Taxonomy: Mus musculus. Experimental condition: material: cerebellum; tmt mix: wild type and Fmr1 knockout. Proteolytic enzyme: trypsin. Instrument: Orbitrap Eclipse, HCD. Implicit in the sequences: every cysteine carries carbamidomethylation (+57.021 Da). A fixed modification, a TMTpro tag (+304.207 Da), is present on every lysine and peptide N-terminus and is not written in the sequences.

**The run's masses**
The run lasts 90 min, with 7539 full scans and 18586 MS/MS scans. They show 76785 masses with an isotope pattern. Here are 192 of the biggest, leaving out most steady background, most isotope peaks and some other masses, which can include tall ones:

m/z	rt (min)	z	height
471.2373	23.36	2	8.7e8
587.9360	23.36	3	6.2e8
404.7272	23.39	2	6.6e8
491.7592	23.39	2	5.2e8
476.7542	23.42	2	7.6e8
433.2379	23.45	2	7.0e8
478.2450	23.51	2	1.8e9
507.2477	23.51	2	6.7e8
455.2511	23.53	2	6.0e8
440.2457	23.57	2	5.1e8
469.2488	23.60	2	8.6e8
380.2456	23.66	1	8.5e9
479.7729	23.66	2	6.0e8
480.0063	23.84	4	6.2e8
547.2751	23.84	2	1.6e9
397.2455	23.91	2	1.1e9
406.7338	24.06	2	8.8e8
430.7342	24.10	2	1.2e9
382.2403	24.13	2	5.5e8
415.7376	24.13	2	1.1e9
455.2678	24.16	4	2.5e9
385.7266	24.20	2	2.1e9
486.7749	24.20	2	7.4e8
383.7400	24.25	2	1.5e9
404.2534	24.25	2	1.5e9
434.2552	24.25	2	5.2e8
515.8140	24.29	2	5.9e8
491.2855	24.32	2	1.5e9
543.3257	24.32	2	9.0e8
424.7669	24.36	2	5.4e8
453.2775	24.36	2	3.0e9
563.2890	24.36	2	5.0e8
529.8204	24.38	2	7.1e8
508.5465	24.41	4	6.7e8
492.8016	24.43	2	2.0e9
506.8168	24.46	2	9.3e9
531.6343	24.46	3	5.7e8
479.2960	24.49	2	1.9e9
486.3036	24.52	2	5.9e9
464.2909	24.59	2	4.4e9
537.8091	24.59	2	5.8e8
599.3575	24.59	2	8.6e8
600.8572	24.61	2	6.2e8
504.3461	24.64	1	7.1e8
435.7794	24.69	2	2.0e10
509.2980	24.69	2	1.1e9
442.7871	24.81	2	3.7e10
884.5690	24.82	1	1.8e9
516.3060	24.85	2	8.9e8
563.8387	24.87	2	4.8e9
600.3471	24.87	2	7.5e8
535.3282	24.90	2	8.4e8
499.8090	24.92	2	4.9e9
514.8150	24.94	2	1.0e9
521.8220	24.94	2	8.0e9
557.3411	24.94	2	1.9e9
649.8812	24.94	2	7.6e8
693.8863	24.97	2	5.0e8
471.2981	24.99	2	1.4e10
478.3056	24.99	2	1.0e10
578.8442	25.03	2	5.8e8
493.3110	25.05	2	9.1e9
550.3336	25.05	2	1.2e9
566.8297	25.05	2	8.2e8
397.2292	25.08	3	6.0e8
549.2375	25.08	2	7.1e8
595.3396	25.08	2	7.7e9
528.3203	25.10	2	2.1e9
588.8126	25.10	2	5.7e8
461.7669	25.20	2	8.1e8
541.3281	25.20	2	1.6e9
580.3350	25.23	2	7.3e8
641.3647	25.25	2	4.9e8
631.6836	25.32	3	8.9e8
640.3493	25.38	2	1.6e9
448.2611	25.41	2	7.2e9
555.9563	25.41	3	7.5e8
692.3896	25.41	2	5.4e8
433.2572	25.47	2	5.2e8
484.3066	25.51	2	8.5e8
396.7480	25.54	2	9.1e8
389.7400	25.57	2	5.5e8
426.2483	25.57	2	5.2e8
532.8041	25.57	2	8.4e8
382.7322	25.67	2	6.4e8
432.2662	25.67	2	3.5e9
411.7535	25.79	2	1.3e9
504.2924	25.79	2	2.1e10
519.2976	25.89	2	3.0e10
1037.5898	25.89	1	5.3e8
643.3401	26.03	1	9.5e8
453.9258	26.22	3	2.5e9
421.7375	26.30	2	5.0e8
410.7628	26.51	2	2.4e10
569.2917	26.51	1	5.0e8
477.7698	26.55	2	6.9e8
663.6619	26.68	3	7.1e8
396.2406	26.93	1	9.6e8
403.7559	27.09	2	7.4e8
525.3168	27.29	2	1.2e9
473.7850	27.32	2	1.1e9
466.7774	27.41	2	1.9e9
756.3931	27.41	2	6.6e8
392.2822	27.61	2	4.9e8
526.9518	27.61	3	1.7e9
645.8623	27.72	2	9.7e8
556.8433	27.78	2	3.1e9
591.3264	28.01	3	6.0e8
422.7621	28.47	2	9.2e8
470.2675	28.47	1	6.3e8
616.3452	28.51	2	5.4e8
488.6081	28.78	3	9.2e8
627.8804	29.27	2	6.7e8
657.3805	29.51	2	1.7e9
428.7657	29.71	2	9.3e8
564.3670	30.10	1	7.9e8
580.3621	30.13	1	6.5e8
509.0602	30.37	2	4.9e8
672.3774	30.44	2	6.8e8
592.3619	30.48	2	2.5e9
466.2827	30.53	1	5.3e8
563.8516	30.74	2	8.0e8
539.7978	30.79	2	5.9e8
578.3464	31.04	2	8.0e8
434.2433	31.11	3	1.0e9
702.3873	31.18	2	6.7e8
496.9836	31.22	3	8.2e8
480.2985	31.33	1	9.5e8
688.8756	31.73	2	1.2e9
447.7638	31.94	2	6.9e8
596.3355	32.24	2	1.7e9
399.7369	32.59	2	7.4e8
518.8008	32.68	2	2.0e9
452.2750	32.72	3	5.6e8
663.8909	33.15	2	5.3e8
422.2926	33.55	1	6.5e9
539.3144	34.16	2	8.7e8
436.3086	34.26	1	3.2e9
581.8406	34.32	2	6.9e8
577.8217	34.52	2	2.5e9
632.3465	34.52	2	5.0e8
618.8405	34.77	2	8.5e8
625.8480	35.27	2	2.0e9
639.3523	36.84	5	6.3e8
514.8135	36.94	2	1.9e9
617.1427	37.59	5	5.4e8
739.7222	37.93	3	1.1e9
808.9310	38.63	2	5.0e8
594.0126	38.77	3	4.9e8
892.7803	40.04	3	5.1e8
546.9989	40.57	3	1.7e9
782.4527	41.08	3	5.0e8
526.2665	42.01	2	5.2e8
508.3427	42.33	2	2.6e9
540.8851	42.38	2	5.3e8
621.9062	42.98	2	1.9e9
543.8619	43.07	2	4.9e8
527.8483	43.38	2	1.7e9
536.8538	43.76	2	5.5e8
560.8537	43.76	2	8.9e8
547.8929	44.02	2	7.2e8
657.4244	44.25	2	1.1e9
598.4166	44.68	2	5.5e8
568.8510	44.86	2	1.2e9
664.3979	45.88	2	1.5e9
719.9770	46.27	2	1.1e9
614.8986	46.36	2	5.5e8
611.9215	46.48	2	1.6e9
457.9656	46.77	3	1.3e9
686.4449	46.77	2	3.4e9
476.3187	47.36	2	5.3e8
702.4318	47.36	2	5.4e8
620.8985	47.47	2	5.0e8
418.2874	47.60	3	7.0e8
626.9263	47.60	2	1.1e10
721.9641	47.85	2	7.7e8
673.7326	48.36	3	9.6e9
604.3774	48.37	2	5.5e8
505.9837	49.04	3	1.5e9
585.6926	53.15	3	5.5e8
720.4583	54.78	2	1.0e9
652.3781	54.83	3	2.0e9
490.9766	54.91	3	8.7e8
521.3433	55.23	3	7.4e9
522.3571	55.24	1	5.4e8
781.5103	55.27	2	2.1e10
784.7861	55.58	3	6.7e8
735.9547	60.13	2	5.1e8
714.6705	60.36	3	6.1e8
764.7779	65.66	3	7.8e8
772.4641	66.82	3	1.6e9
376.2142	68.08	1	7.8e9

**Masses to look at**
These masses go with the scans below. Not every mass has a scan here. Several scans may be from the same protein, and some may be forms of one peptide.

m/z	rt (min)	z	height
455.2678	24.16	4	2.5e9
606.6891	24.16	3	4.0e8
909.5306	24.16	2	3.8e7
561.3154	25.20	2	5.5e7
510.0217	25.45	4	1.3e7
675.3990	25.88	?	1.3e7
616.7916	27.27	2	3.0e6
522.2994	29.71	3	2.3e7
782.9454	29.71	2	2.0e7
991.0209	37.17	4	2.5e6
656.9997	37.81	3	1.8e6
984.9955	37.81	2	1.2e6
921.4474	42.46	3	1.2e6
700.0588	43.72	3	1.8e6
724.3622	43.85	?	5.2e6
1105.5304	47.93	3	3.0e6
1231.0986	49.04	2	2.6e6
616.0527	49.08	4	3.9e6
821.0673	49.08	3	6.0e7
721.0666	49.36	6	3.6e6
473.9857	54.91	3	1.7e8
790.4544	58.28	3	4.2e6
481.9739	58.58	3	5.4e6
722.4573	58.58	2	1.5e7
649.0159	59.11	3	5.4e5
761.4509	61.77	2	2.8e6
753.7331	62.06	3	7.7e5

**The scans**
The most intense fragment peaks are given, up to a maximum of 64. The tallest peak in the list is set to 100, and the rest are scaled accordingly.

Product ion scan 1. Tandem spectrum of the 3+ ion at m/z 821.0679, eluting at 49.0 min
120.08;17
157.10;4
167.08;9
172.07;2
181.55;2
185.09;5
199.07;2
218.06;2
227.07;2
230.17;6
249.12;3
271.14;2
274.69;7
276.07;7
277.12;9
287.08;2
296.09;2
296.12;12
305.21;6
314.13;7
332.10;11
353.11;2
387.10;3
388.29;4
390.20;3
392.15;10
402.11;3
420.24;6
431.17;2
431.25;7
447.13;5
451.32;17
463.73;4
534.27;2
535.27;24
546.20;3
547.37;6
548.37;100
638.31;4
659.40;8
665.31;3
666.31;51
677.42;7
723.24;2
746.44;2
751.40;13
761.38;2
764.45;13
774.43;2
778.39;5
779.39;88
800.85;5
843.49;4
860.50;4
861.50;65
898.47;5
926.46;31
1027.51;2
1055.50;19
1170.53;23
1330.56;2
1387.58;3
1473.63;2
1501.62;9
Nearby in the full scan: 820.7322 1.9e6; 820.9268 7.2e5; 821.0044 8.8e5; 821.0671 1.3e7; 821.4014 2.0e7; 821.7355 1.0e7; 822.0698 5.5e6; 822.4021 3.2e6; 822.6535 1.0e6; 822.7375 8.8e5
First choice: DDMIFEDCGNVPSEPK
P(correct): 99%
Protein: Sodium/potassium-transporting ATPase subunit beta-1 (Atp1b1, P14094)
Labelled peaks:
451.32 y1 +K
548.37 y2 +P
274.69 y2^2
677.42 y3 +E
764.45 y4 +S
861.50 y5 +P
431.25 y5^2
420.24 b1 +D
535.27 b2 +D
666.31 b3 +M
779.39 b4 +I
926.46 b5 +F
1055.50 b6 +E
1170.53 b7 +D
1330.56 b8 +C
1387.58 b9 +G
1501.62 b10 +N
659.40 y3-H2O
746.44 y4-H2O
843.49 y5-H2O
761.38 b4-H2O
638.31 a3
751.40 a4
898.47 a5
1027.51 a6
1473.63 a10
157.10 int. PS-CO
167.08 int. PS-H2O
172.07 int. GN
185.09 int. PS
218.06 int. CG
249.12 int. FE-CO
271.14 int. GNV
276.07 int. DC
277.12 int. FE
296.12 int. PSE-H2O
314.13 int. PSE
332.10 int. CGN
390.20 int. IFE
392.15 int. FED
431.17 int. CGNV
447.13 int. DCGN
120.08 imm(F)
305.21 tag ion

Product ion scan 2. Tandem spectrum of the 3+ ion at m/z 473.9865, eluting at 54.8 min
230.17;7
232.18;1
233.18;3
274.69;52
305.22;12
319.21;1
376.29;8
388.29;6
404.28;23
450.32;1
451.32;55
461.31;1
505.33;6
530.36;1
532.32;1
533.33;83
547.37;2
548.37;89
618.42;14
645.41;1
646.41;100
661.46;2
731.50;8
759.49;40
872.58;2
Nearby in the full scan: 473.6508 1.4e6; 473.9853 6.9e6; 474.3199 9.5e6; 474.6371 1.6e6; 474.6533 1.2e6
First choice: VELLLPK
P(correct): 50%
Alternative assignments: VEILIPK (confidence 50%)
The sequence fits with Ile and with Leu.
Protein: Zinc finger protein 142 (Znf142, G5E869) (or a close relative)
Labelled peaks for the first candidate:
451.32 y1 +K
548.37 y2 +P
274.69 y2^2
661.46 y3 +L
404.28 b1 +V
533.33 b2 +E
646.41 b3 +L
759.49 b4 +L
872.58 b5 +L
530.36 y2-H2O
376.29 a1
505.33 a2
618.42 a3
731.50 a4
305.22 tag ion

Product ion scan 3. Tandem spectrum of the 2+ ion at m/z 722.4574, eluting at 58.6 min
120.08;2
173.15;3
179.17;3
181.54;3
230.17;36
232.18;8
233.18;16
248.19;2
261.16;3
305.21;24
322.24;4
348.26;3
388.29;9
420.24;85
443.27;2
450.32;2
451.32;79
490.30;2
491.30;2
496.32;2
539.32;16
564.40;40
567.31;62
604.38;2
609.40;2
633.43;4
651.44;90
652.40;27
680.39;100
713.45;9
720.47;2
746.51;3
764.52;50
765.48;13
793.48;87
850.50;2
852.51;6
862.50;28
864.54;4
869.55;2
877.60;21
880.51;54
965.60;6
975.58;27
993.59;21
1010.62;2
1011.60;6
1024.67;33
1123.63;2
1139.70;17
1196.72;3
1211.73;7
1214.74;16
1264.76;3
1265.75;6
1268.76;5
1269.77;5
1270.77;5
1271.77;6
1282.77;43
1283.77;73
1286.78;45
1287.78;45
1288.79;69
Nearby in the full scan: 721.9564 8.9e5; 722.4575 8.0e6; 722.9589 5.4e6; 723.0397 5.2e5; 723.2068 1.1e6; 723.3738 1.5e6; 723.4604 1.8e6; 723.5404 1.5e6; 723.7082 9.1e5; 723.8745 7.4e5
First choice: DFLLSLK
P(correct): 99%
Protein: Kinectin (Ktn1, Q61595)
Labelled peaks:
451.32 y1 +K
564.40 y2 +L
651.44 y3 +S
764.52 y4 +L
877.60 y5 +L
1024.67 y6 +F
420.24 b1 +D
567.31 b2 +F
680.39 b3 +L
793.48 b4 +L
880.51 b5 +S
993.59 b6 +L
633.43 y3-H2O
746.51 y4-H2O
862.50 b5-H2O
975.58 b6-H2O
539.32 a2
652.40 a3
765.48 a4
852.51 a5
965.60 a6
713.45 p-H2O^2
261.16 int. FL
120.08 imm(F)
305.21 tag ion

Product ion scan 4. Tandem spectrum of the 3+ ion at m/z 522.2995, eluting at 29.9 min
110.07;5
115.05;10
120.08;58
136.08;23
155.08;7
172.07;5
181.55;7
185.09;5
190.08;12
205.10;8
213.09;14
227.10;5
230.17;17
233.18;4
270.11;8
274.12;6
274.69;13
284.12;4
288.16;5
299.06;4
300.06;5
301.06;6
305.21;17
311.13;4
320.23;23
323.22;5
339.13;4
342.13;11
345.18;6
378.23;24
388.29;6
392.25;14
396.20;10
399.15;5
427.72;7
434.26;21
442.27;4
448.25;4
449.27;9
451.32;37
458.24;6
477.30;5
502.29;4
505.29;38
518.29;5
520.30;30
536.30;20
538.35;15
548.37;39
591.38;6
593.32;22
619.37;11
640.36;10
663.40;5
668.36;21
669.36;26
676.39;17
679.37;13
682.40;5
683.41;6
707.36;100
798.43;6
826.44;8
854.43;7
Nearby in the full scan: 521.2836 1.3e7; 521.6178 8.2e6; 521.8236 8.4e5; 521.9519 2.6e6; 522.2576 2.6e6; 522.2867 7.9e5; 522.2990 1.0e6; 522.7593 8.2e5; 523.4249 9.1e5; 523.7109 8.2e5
First choice: SQVGPEDPK
P(correct): 99%
Protein: Opioid growth factor receptor (Ogfr, Q99PG2)
Labelled peaks:
451.32 y1 +K
548.37 y2 +P
274.69 y2^2
663.40 y3 +D
392.25 b1 +S
520.30 b2 +Q
619.37 b3 +V
676.39 b4 +G
502.29 b2-H2O
591.38 a3
284.12 int. GPE
342.13 int. PED
399.15 int. GPED
305.21 tag ion

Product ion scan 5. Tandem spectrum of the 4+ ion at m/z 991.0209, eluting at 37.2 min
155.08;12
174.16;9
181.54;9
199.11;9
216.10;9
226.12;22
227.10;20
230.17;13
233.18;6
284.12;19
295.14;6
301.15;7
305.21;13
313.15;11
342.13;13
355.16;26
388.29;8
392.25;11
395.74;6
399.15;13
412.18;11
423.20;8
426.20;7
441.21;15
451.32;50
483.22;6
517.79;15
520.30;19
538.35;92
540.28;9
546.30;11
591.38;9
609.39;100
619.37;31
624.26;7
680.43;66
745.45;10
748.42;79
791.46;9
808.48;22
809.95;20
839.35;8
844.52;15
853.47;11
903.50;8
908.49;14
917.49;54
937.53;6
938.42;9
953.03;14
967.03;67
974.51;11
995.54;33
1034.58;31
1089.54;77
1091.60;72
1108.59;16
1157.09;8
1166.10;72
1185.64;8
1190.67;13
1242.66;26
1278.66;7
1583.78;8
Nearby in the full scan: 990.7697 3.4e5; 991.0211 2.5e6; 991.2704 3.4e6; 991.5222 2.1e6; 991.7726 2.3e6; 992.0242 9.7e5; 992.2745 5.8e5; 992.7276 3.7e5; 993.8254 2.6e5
First choice: SQVEPEDPKSQVGPEDPQSQVGPEQAASK
P(correct): 99%
Protein: Opioid growth factor receptor (Ogfr, Q99PG2)
Labelled peaks:
451.32 y1 +K
538.35 y2 +S
609.39 y3 +A
680.43 y4 +A
808.48 y5 +Q
937.53 y6 +E
1034.58 y7 +P
517.79 y7^2
1091.60 y8 +G
546.30 y8^2
1190.67 y9 +V
392.25 b1 +S
520.30 b2 +Q
619.37 b3 +V
748.42 b4 +E
974.51 b6 +PE
1089.54 b7 +D
809.95 b9^2 +PK
853.47 b10^2 +S
917.49 b11^2 +Q
967.03 b12^2 +V
995.54 b13^2 +G
1108.59 b15^2 +PE
1166.10 b16^2 +D
1278.66 b18^2 +PQ
791.46 y5-NH3
395.74 y5-H2O^2
908.49 b11-H2O^2
1157.09 b16-H2O^2
591.38 a3
155.08 int. GP
199.11 int. EP-CO
216.10 int. SQ
226.12 int. PQ
227.10 int. EP
284.12 int. GPE
295.14 int. PQS-H2O
313.15 int. PQS
342.13 int. PED
355.16 int. PEQ
399.15 int. GPED
412.18 int. GPEQ
426.20 int. PEQA
441.21 int. PQSQ
540.28 int. PQSQV
745.45 int. PKSQ
844.52 int. PKSQV
305.21 tag ion

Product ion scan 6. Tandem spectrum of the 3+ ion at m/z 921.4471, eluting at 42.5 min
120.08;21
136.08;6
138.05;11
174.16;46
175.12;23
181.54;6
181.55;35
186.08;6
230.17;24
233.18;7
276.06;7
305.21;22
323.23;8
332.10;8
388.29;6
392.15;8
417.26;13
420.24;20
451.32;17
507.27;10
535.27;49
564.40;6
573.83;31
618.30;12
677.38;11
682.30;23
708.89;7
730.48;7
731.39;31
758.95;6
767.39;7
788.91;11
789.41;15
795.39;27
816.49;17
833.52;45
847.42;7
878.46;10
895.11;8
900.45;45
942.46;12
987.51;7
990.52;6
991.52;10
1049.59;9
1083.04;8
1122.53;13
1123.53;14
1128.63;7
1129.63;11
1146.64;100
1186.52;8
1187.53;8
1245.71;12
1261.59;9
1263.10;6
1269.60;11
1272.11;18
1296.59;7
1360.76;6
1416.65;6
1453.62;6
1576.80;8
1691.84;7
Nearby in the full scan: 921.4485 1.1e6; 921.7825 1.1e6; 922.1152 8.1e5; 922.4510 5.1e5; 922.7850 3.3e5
First choice: DDM(ox)IFEDCGNVPSEPKER
P(correct): 99%
Protein: Sodium/potassium-transporting ATPase subunit beta-1 (Atp1b1, P14094)
Labelled peaks:
175.12 y1 +R
833.52 y4 +PKE
417.26 y4^2
1049.59 y6 +SE
1146.64 y7 +P
573.83 y7^2
1245.71 y8 +V
708.89 y10^2 +GN
1576.80 y11 +C
788.91 y11^2
1691.84 y12 +D
420.24 b1 +D
535.27 b2 +D
682.30 b3 +M(ox)
795.39 b4 +I
942.46 b5 +F
1186.52 b7 +ED
816.49 y4-NH3
1128.63 y7-H2O
1129.63 y7-NH3
618.30 b3-CH4SO
731.39 b4-CH4SO
878.46 b5-CH4SO
1122.53 b7-CH4SO
1453.62 b10-CH4SO
507.27 a2
767.39 a4
276.06 int. DC
332.10 int. CGN
392.15 int. FED
120.08 imm(F)
305.21 tag ion
789.41 y11^2+i
1123.53 b7-CH4SO+i
1187.53 b7+i

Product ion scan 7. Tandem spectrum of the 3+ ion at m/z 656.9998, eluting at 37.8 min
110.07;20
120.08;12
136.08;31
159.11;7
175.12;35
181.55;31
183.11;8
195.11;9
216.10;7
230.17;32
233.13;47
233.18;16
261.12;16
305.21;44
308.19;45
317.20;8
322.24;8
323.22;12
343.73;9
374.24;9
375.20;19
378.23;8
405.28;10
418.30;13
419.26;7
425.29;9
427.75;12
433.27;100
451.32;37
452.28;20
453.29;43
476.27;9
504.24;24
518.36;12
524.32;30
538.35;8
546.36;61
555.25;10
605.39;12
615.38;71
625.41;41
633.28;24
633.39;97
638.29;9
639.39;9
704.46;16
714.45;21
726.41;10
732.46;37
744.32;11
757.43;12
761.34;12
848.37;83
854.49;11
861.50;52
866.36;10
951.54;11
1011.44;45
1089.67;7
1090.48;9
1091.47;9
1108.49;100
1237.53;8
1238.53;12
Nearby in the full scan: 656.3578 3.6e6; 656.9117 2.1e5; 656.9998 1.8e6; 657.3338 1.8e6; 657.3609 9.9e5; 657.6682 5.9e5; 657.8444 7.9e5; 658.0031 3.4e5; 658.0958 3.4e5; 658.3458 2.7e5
First choice: QLSVEPYSQEEAER
P(correct): 99%
Protein: Zinc finger protein 593 (Znf593, Q9DB42)
Labelled peaks:
175.12 y1 +R
375.20 y3 +AE
504.24 y4 +E
633.28 y5 +E
761.34 y6 +Q
848.37 y7 +S
1011.44 y8 +Y
1108.49 y9 +P
1237.53 y10 +E
433.27 b1 +Q
546.36 b2 +L
633.39 b3 +S
732.46 b4 +V
861.50 b5 +E
744.32 y6-NH3
1090.48 y9-H2O
1091.47 y9-NH3
615.38 b3-H2O
714.45 b4-H2O
405.28 a1
518.36 a2
605.39 a3
704.46 a4
216.10 int. SQ
233.13 int. PY-CO
261.12 int. PY
136.08 imm(Y)
305.21 tag ion

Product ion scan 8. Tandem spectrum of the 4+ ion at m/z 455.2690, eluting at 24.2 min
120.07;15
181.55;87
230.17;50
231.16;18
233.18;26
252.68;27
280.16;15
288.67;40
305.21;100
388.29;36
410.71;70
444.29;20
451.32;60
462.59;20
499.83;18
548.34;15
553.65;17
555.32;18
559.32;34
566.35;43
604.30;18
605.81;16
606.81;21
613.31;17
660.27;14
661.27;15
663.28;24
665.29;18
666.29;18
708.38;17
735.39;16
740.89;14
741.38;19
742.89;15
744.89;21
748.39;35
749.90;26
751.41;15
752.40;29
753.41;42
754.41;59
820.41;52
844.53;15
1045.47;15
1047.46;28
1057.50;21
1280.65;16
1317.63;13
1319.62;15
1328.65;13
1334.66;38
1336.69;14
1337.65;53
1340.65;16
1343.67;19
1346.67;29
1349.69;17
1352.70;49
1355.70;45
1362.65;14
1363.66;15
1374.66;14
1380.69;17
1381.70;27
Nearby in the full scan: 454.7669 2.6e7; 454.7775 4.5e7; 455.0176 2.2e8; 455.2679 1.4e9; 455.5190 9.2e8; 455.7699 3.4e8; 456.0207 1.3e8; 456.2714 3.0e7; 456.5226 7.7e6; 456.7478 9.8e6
First choice: RDEDKDK
P(correct): 99%
Protein: Sodium/potassium-transporting ATPase subunit beta-1 (Atp1b1, P14094)
Labelled peaks:
451.32 y1 +K
566.35 y2 +D
499.83 y3^2 +K
231.16 b1^2 +R
288.67 b2^2 +D
820.41 b4 +ED
410.71 b4^2
548.34 y2-H2O
559.32 b2-NH3
280.16 b2-NH3^2
305.21 tag ion

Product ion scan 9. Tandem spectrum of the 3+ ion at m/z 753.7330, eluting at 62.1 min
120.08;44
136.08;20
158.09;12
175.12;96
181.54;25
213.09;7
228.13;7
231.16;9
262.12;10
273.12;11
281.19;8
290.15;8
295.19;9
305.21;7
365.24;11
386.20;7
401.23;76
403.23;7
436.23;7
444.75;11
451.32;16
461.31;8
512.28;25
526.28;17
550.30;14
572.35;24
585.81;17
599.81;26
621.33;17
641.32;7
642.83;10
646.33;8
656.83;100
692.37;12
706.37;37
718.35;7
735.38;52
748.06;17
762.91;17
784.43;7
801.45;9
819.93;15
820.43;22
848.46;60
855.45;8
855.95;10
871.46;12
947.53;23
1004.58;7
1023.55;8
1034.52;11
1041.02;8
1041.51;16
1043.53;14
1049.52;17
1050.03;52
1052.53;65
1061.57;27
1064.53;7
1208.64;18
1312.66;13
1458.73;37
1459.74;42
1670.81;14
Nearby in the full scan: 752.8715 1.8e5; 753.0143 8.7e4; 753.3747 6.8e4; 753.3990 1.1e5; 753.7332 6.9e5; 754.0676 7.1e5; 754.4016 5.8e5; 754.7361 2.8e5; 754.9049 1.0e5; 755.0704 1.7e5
First choice: RQPDSYFNVLNAFLDR
P(correct): 99%
Protein: Cysteine protease ATG4B (Atg4b, Q8BGE6)
Labelled peaks:
175.12 y1 +R
290.15 y2 +D
403.23 y3 +L
550.30 y4 +F
621.33 y5 +A
735.38 y6 +N
848.46 y7 +L
947.53 y8 +V
1061.57 y9 +N
1208.64 y10 +F
1458.73 y12 +SY
1670.81 y14 +PD
461.31 b1 +R
231.16 b1^2
295.19 b2^2 +Q
801.45 b4 +PD
401.23 b4^2
444.75 b5^2 +S
526.28 b6^2 +Y
599.81 b7^2 +F
1312.66 b8 +N
656.83 b8^2
706.37 b9^2 +V
762.91 b10^2 +L
819.93 b11^2 +N
855.45 b12^2 +A
158.09 y1-NH3
273.12 y2-NH3
386.20 y3-NH3
718.35 y6-NH3
572.35 b2-NH3
784.43 b4-NH3
871.46 b5-NH3
436.23 b5-NH3^2
1034.52 b6-NH3
748.06 p-NH3^3
213.09 int. PD
228.13 int. LN
262.12 int. FN
120.08 imm(F)
136.08 imm(Y)
305.21 tag ion
820.43 b11^2+i
855.95 b12^2+i
1459.74 y12+i

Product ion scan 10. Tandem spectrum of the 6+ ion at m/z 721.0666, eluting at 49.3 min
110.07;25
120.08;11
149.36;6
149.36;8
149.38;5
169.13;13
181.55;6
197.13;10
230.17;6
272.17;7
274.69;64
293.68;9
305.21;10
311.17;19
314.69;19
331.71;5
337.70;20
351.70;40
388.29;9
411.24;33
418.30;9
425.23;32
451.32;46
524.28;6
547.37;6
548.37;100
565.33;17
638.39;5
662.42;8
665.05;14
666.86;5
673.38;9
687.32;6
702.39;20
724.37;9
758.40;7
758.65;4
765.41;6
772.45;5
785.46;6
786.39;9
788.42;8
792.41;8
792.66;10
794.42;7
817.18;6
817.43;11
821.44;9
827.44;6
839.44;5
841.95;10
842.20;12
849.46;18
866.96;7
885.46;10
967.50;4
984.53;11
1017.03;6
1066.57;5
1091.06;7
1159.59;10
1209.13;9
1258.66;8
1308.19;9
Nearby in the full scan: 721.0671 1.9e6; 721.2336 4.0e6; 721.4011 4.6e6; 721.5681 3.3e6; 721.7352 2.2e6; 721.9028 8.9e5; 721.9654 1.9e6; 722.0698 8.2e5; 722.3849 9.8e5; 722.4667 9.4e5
First choice: IM(ox)HFPTWVDLKGEDSVPDTVHHVVVPVNPK
P(correct): 90%
Protein: ATP-dependent RNA helicase DDX1 (Ddx1, Q91VR5)
Labelled peaks:
451.32 y1 +K
548.37 y2 +P
274.69 y2^2
662.42 y3 +N
331.71 y3^2
418.30 b1 +I
565.33 b2 +M(ox)
702.39 b3 +H
351.70 b3^2
849.46 b4 +F
425.23 b4^2
524.28 b6^2 +PT
666.86 b8^2 +WV
724.37 b9^2 +D
665.05 b11^3 +LK
765.41 b14^3 +GED
794.42 b15^3 +S
827.44 b16^3 +V
638.39 y9-NH3^2
785.46 b4-CH4SO
169.13 int. VP-CO
197.13 int. VP
311.17 int. PVN
687.32 int. PDTVHH
110.07 imm(H)
120.08 imm(F)
305.21 tag ion

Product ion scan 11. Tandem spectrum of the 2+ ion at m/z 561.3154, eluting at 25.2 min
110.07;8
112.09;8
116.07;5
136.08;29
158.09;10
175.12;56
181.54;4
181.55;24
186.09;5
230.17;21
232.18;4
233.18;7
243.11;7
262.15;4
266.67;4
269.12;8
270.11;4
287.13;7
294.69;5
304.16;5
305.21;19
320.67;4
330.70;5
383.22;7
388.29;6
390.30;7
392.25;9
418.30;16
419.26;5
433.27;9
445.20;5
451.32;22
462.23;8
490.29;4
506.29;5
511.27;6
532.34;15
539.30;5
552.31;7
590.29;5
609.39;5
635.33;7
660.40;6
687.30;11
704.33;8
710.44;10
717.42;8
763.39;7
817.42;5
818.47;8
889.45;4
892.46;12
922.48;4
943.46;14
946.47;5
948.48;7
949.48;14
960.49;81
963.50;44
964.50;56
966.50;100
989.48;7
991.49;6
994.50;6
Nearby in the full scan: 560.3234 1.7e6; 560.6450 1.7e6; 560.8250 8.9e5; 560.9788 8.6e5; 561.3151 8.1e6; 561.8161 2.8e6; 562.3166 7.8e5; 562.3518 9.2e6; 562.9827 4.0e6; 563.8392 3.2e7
First choice: LNQGTER
P(correct): 99%
Protein: NADPH--cytochrome P450 reductase (Por, P37040)
Labelled peaks:
175.12 y1 +R
304.16 y2 +E
462.23 y4 +GT
590.29 y5 +Q
704.33 y6 +N
418.30 b1 +L
532.34 b2 +N
660.40 b3 +Q
717.42 b4 +G
818.47 b5 +T
158.09 y1-NH3
287.13 y2-NH3
445.20 y4-NH3
687.30 y6-NH3
390.30 a1
552.31 p-H2O^2
112.09 imm(R-NH3)
305.21 tag ion

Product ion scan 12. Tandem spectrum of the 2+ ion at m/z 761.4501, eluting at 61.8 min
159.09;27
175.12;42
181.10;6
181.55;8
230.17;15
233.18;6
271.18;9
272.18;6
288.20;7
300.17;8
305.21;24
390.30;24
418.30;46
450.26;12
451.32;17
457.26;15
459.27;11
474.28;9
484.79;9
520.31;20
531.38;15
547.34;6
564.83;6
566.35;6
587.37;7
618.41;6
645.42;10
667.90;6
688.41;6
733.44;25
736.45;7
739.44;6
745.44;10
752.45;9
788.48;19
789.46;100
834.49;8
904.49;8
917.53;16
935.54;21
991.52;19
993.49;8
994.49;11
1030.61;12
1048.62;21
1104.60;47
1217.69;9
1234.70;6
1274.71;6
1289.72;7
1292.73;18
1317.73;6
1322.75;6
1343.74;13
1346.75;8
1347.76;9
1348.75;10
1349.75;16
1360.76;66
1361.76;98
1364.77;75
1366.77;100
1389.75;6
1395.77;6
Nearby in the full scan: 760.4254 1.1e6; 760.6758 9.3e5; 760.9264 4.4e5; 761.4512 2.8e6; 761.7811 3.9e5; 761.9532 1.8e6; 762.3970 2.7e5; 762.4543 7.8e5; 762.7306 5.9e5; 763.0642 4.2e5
First choice: ILSDTTLWLR
P(correct): 99%
Protein: Pyridoxal-dependent decarboxylase domain-containing protein 1 (Pdxdc1, Q99K01)
Labelled peaks:
175.12 y1 +R
288.20 y2 +L
474.28 y3 +W
587.37 y4 +L
688.41 y5 +T
789.46 y6 +T
904.49 y7 +D
991.52 y8 +S
1104.60 y9 +L
418.30 b1 +I
531.38 b2 +L
618.41 b3 +S
733.44 b4 +D
834.49 b5 +T
935.54 b6 +T
1048.62 b7 +L
1234.70 b8 +W
271.18 y2-NH3
457.26 y3-NH3
917.53 b6-H2O
1030.61 b7-H2O
390.30 a1
752.45 p-H2O^2
272.18 int. LW-CO
300.17 int. LW
159.09 imm(W)
305.21 tag ion

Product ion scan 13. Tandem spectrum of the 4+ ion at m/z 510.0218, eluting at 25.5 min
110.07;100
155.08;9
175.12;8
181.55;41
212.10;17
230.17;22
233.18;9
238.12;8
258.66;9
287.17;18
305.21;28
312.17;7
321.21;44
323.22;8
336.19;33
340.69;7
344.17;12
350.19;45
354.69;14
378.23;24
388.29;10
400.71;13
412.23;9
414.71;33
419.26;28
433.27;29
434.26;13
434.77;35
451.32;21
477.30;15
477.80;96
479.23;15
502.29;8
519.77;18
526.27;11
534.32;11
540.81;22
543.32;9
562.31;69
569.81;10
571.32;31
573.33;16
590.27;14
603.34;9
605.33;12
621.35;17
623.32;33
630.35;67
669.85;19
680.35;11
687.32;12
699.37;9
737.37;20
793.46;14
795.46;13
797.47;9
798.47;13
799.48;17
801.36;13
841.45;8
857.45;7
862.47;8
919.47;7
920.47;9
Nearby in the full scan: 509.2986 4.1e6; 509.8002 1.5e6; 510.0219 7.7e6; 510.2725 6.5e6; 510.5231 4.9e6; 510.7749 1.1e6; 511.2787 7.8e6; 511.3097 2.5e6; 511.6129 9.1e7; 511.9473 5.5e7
First choice: QEHEEPDGGFRK
P(correct): 99%
Protein: Protein phosphatase 1 regulatory subunit 12C (Ppp1r12c, Q3UMT1)
Labelled peaks:
451.32 y1 +K
434.77 y5^2
540.81 y7^2 +PD
605.33 y8^2 +E
669.85 y9^2 +E
433.27 b1 +Q
562.31 b2 +E
699.37 b3 +H
350.19 b3^2
414.71 b4^2 +E
479.23 b5^2 +E
534.32 a2
110.07 imm(H)
305.21 tag ion
Likely interfering peptide: GGPGGPGGPGGPM(ox)GR (3+), giving y1 175.12, b2 419.26, b4 573.33, y6 590.27, b5 630.35, y7 687.32, y9 801.36, b8 841.45

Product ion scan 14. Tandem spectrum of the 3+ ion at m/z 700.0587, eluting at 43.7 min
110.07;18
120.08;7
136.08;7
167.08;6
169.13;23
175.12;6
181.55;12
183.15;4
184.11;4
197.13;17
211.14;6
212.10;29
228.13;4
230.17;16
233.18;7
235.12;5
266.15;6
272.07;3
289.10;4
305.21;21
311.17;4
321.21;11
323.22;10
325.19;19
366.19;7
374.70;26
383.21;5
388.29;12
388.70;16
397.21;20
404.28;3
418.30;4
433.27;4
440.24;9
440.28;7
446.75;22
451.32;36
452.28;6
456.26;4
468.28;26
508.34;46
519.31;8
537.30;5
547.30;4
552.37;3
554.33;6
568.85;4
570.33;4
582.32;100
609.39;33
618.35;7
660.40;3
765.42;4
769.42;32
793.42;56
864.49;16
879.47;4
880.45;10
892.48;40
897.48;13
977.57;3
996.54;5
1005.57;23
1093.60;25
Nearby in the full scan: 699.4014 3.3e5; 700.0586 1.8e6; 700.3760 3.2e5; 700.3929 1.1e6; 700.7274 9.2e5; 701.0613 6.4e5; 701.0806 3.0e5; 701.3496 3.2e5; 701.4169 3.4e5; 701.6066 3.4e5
First choice: YNPNVLPVQCTGK
P(correct): 99%
Protein: Sodium/potassium-transporting ATPase subunit beta-1 (Atp1b1, P14094)
Labelled peaks:
451.32 y1 +K
508.34 y2 +G
609.39 y3 +T
769.42 y4 +C
897.48 y5 +Q
996.54 y6 +V
1093.60 y7 +P
547.30 y7^2
468.28 b1 +Y
582.32 b2 +N
793.42 b4 +PN
892.48 b5 +V
1005.57 b6 +L
879.47 y5-H2O
880.45 y5-NH3
440.24 y5-H2O^2
440.28 a1
554.33 a2
765.42 a4
864.49 a5
977.57 a6
169.13 int. PV-CO
183.15 int. LP-CO
184.11 int. NP-CO
197.13 int. PV
211.14 int. LP
212.10 int. NP
228.13 int. VQ
289.10 int. QC
311.17 int. PNV
325.19 int. PVQ
136.08 imm(Y)
305.21 tag ion

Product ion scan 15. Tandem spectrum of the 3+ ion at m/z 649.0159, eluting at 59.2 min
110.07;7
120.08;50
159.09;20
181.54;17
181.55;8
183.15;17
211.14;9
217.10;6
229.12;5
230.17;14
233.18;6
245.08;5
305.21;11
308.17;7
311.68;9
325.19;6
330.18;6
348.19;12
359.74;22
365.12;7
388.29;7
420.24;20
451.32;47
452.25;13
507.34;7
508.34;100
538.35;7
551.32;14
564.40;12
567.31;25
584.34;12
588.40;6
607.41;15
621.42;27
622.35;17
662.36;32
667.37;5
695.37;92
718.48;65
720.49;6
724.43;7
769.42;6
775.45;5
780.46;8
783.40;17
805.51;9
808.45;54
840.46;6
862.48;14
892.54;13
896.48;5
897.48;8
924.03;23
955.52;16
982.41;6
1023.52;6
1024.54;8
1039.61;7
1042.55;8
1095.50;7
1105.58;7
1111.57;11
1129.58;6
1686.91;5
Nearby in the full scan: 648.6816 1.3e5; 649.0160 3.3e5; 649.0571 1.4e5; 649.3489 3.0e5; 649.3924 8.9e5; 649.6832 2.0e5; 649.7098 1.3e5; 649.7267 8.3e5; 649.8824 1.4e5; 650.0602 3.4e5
First choice: M(ox)VAFAGWSLPVQYR
P(correct): 99%
Protein: Aminomethyltransferase, mitochondrial (Amt, Q8CFA2)
Labelled peaks:
662.36 y5
775.45 y6 +L
862.48 y7 +S
1105.58 y9 +GW
452.25 b1 +M(ox)
551.32 b2 +V
622.35 b3 +A
769.42 b4 +F
840.46 b5 +A
897.48 b6 +G
120.08 imm(F)
159.09 imm(W)
305.21 tag ion

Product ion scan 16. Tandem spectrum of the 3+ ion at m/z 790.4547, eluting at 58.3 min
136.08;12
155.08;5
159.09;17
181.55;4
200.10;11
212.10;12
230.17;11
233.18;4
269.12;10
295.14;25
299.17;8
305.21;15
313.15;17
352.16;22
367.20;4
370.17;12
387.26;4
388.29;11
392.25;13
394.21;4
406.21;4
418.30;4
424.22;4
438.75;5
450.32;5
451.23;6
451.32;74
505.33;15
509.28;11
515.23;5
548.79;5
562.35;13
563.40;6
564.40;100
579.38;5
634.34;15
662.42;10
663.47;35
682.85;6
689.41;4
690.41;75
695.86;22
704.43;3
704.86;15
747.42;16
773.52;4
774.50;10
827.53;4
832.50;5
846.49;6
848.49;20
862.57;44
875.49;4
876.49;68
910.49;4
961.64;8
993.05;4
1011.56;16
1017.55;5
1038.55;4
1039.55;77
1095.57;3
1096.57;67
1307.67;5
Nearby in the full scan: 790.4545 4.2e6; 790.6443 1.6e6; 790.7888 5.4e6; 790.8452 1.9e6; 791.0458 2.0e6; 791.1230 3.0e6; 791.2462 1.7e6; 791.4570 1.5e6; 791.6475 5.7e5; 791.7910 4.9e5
First choice: SIGQWYGPNTVAQVLK
P(correct): 99%
Protein: Cysteine protease ATG4B (Atg4b, Q8BGE6)
Labelled peaks:
451.32 y1 +K
564.40 y2 +L
663.47 y3 +V
862.57 y5 +AQ
961.64 y6 +V
392.25 b1 +S
505.33 b2 +I
562.35 b3 +G
690.41 b4 +Q
876.49 b5 +W
1039.55 b6 +Y
1096.57 b7 +G
1307.67 b9 +PN
773.52 y4-H2O
774.50 y4-NH3
662.42 a4
848.49 a5
1011.56 a6
155.08 int. GP
200.10 int. AQ
212.10 int. PN
269.12 int. GPN
295.14 int. PNT-H2O
299.17 int. IGQ
313.15 int. PNT
370.17 int. GPNT
136.08 imm(Y)
159.09 imm(W)
305.21 tag ion

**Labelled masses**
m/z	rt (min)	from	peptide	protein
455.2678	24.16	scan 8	RDEDKDK	Atp1b1
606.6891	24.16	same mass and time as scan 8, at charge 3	RDEDKDK	Atp1b1
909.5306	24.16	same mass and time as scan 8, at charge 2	RDEDKDK	Atp1b1
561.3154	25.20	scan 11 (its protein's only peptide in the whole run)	LNQGTER	Por (rests on one peptide)
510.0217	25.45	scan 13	QEHEEPDGGFRK	Ppp1r12c
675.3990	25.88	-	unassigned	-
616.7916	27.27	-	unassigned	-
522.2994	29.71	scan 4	SQVGPEDPK	Ogfr
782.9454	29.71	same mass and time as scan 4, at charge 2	SQVGPEDPK	Ogfr
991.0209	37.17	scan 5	SQVEPEDPKSQVGPEDPQSQVGPEQAASK	Ogfr
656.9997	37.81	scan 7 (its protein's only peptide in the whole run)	QLSVEPYSQEEAER	Znf593 (rests on one peptide)
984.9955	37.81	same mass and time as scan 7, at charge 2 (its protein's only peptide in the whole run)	QLSVEPYSQEEAER	Znf593 (rests on one peptide)
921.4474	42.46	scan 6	DDM(ox)IFEDCGNVPSEPKER	Atp1b1
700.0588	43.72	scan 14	YNPNVLPVQCTGK	Atp1b1
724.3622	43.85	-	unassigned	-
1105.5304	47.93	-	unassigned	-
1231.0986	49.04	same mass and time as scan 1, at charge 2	DDMIFEDCGNVPSEPK	Atp1b1
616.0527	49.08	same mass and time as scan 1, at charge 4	DDMIFEDCGNVPSEPK	Atp1b1
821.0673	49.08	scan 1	DDMIFEDCGNVPSEPK	Atp1b1
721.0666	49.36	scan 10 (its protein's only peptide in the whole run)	IM(ox)HFPTWVDLKGEDSVPDTVHHVVVPVNPK	Ddx1 (rests on one peptide)
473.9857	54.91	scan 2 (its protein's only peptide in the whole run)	VELLLPK (I or L uncertain)	Znf142 (or a close relative) (rests on one peptide)
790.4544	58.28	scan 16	SIGQWYGPNTVAQVLK	Atg4b
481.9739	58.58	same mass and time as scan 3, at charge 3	DFLLSLK	Ktn1
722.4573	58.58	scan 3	DFLLSLK	Ktn1
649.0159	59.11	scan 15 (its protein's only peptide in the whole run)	M(ox)VAFAGWSLPVQYR	Amt (rests on one peptide)
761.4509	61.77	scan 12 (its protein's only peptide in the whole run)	ILSDTTLWLR	Pdxdc1 (rests on one peptide)
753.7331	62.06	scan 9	RQPDSYFNVLNAFLDR	Atg4b

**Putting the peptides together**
- Scans 1, 6, 8 and 14: 4 peptides of Sodium/potassium-transporting ATPase subunit beta-1 (Atp1b1, P14094). These scans cover residues 119-136 and 205-224 of its 304 residues.
- Scans 4 and 5: 2 peptides of Opioid growth factor receptor (Ogfr, Q99PG2). These scans cover residues 473-481 and 572-600 of its 633 residues.
- Scans 9 and 16: 2 peptides of Cysteine protease ATG4B (Atg4b, Q8BGE6). These scans cover residues 103-118 and 138-153 of its 393 residues.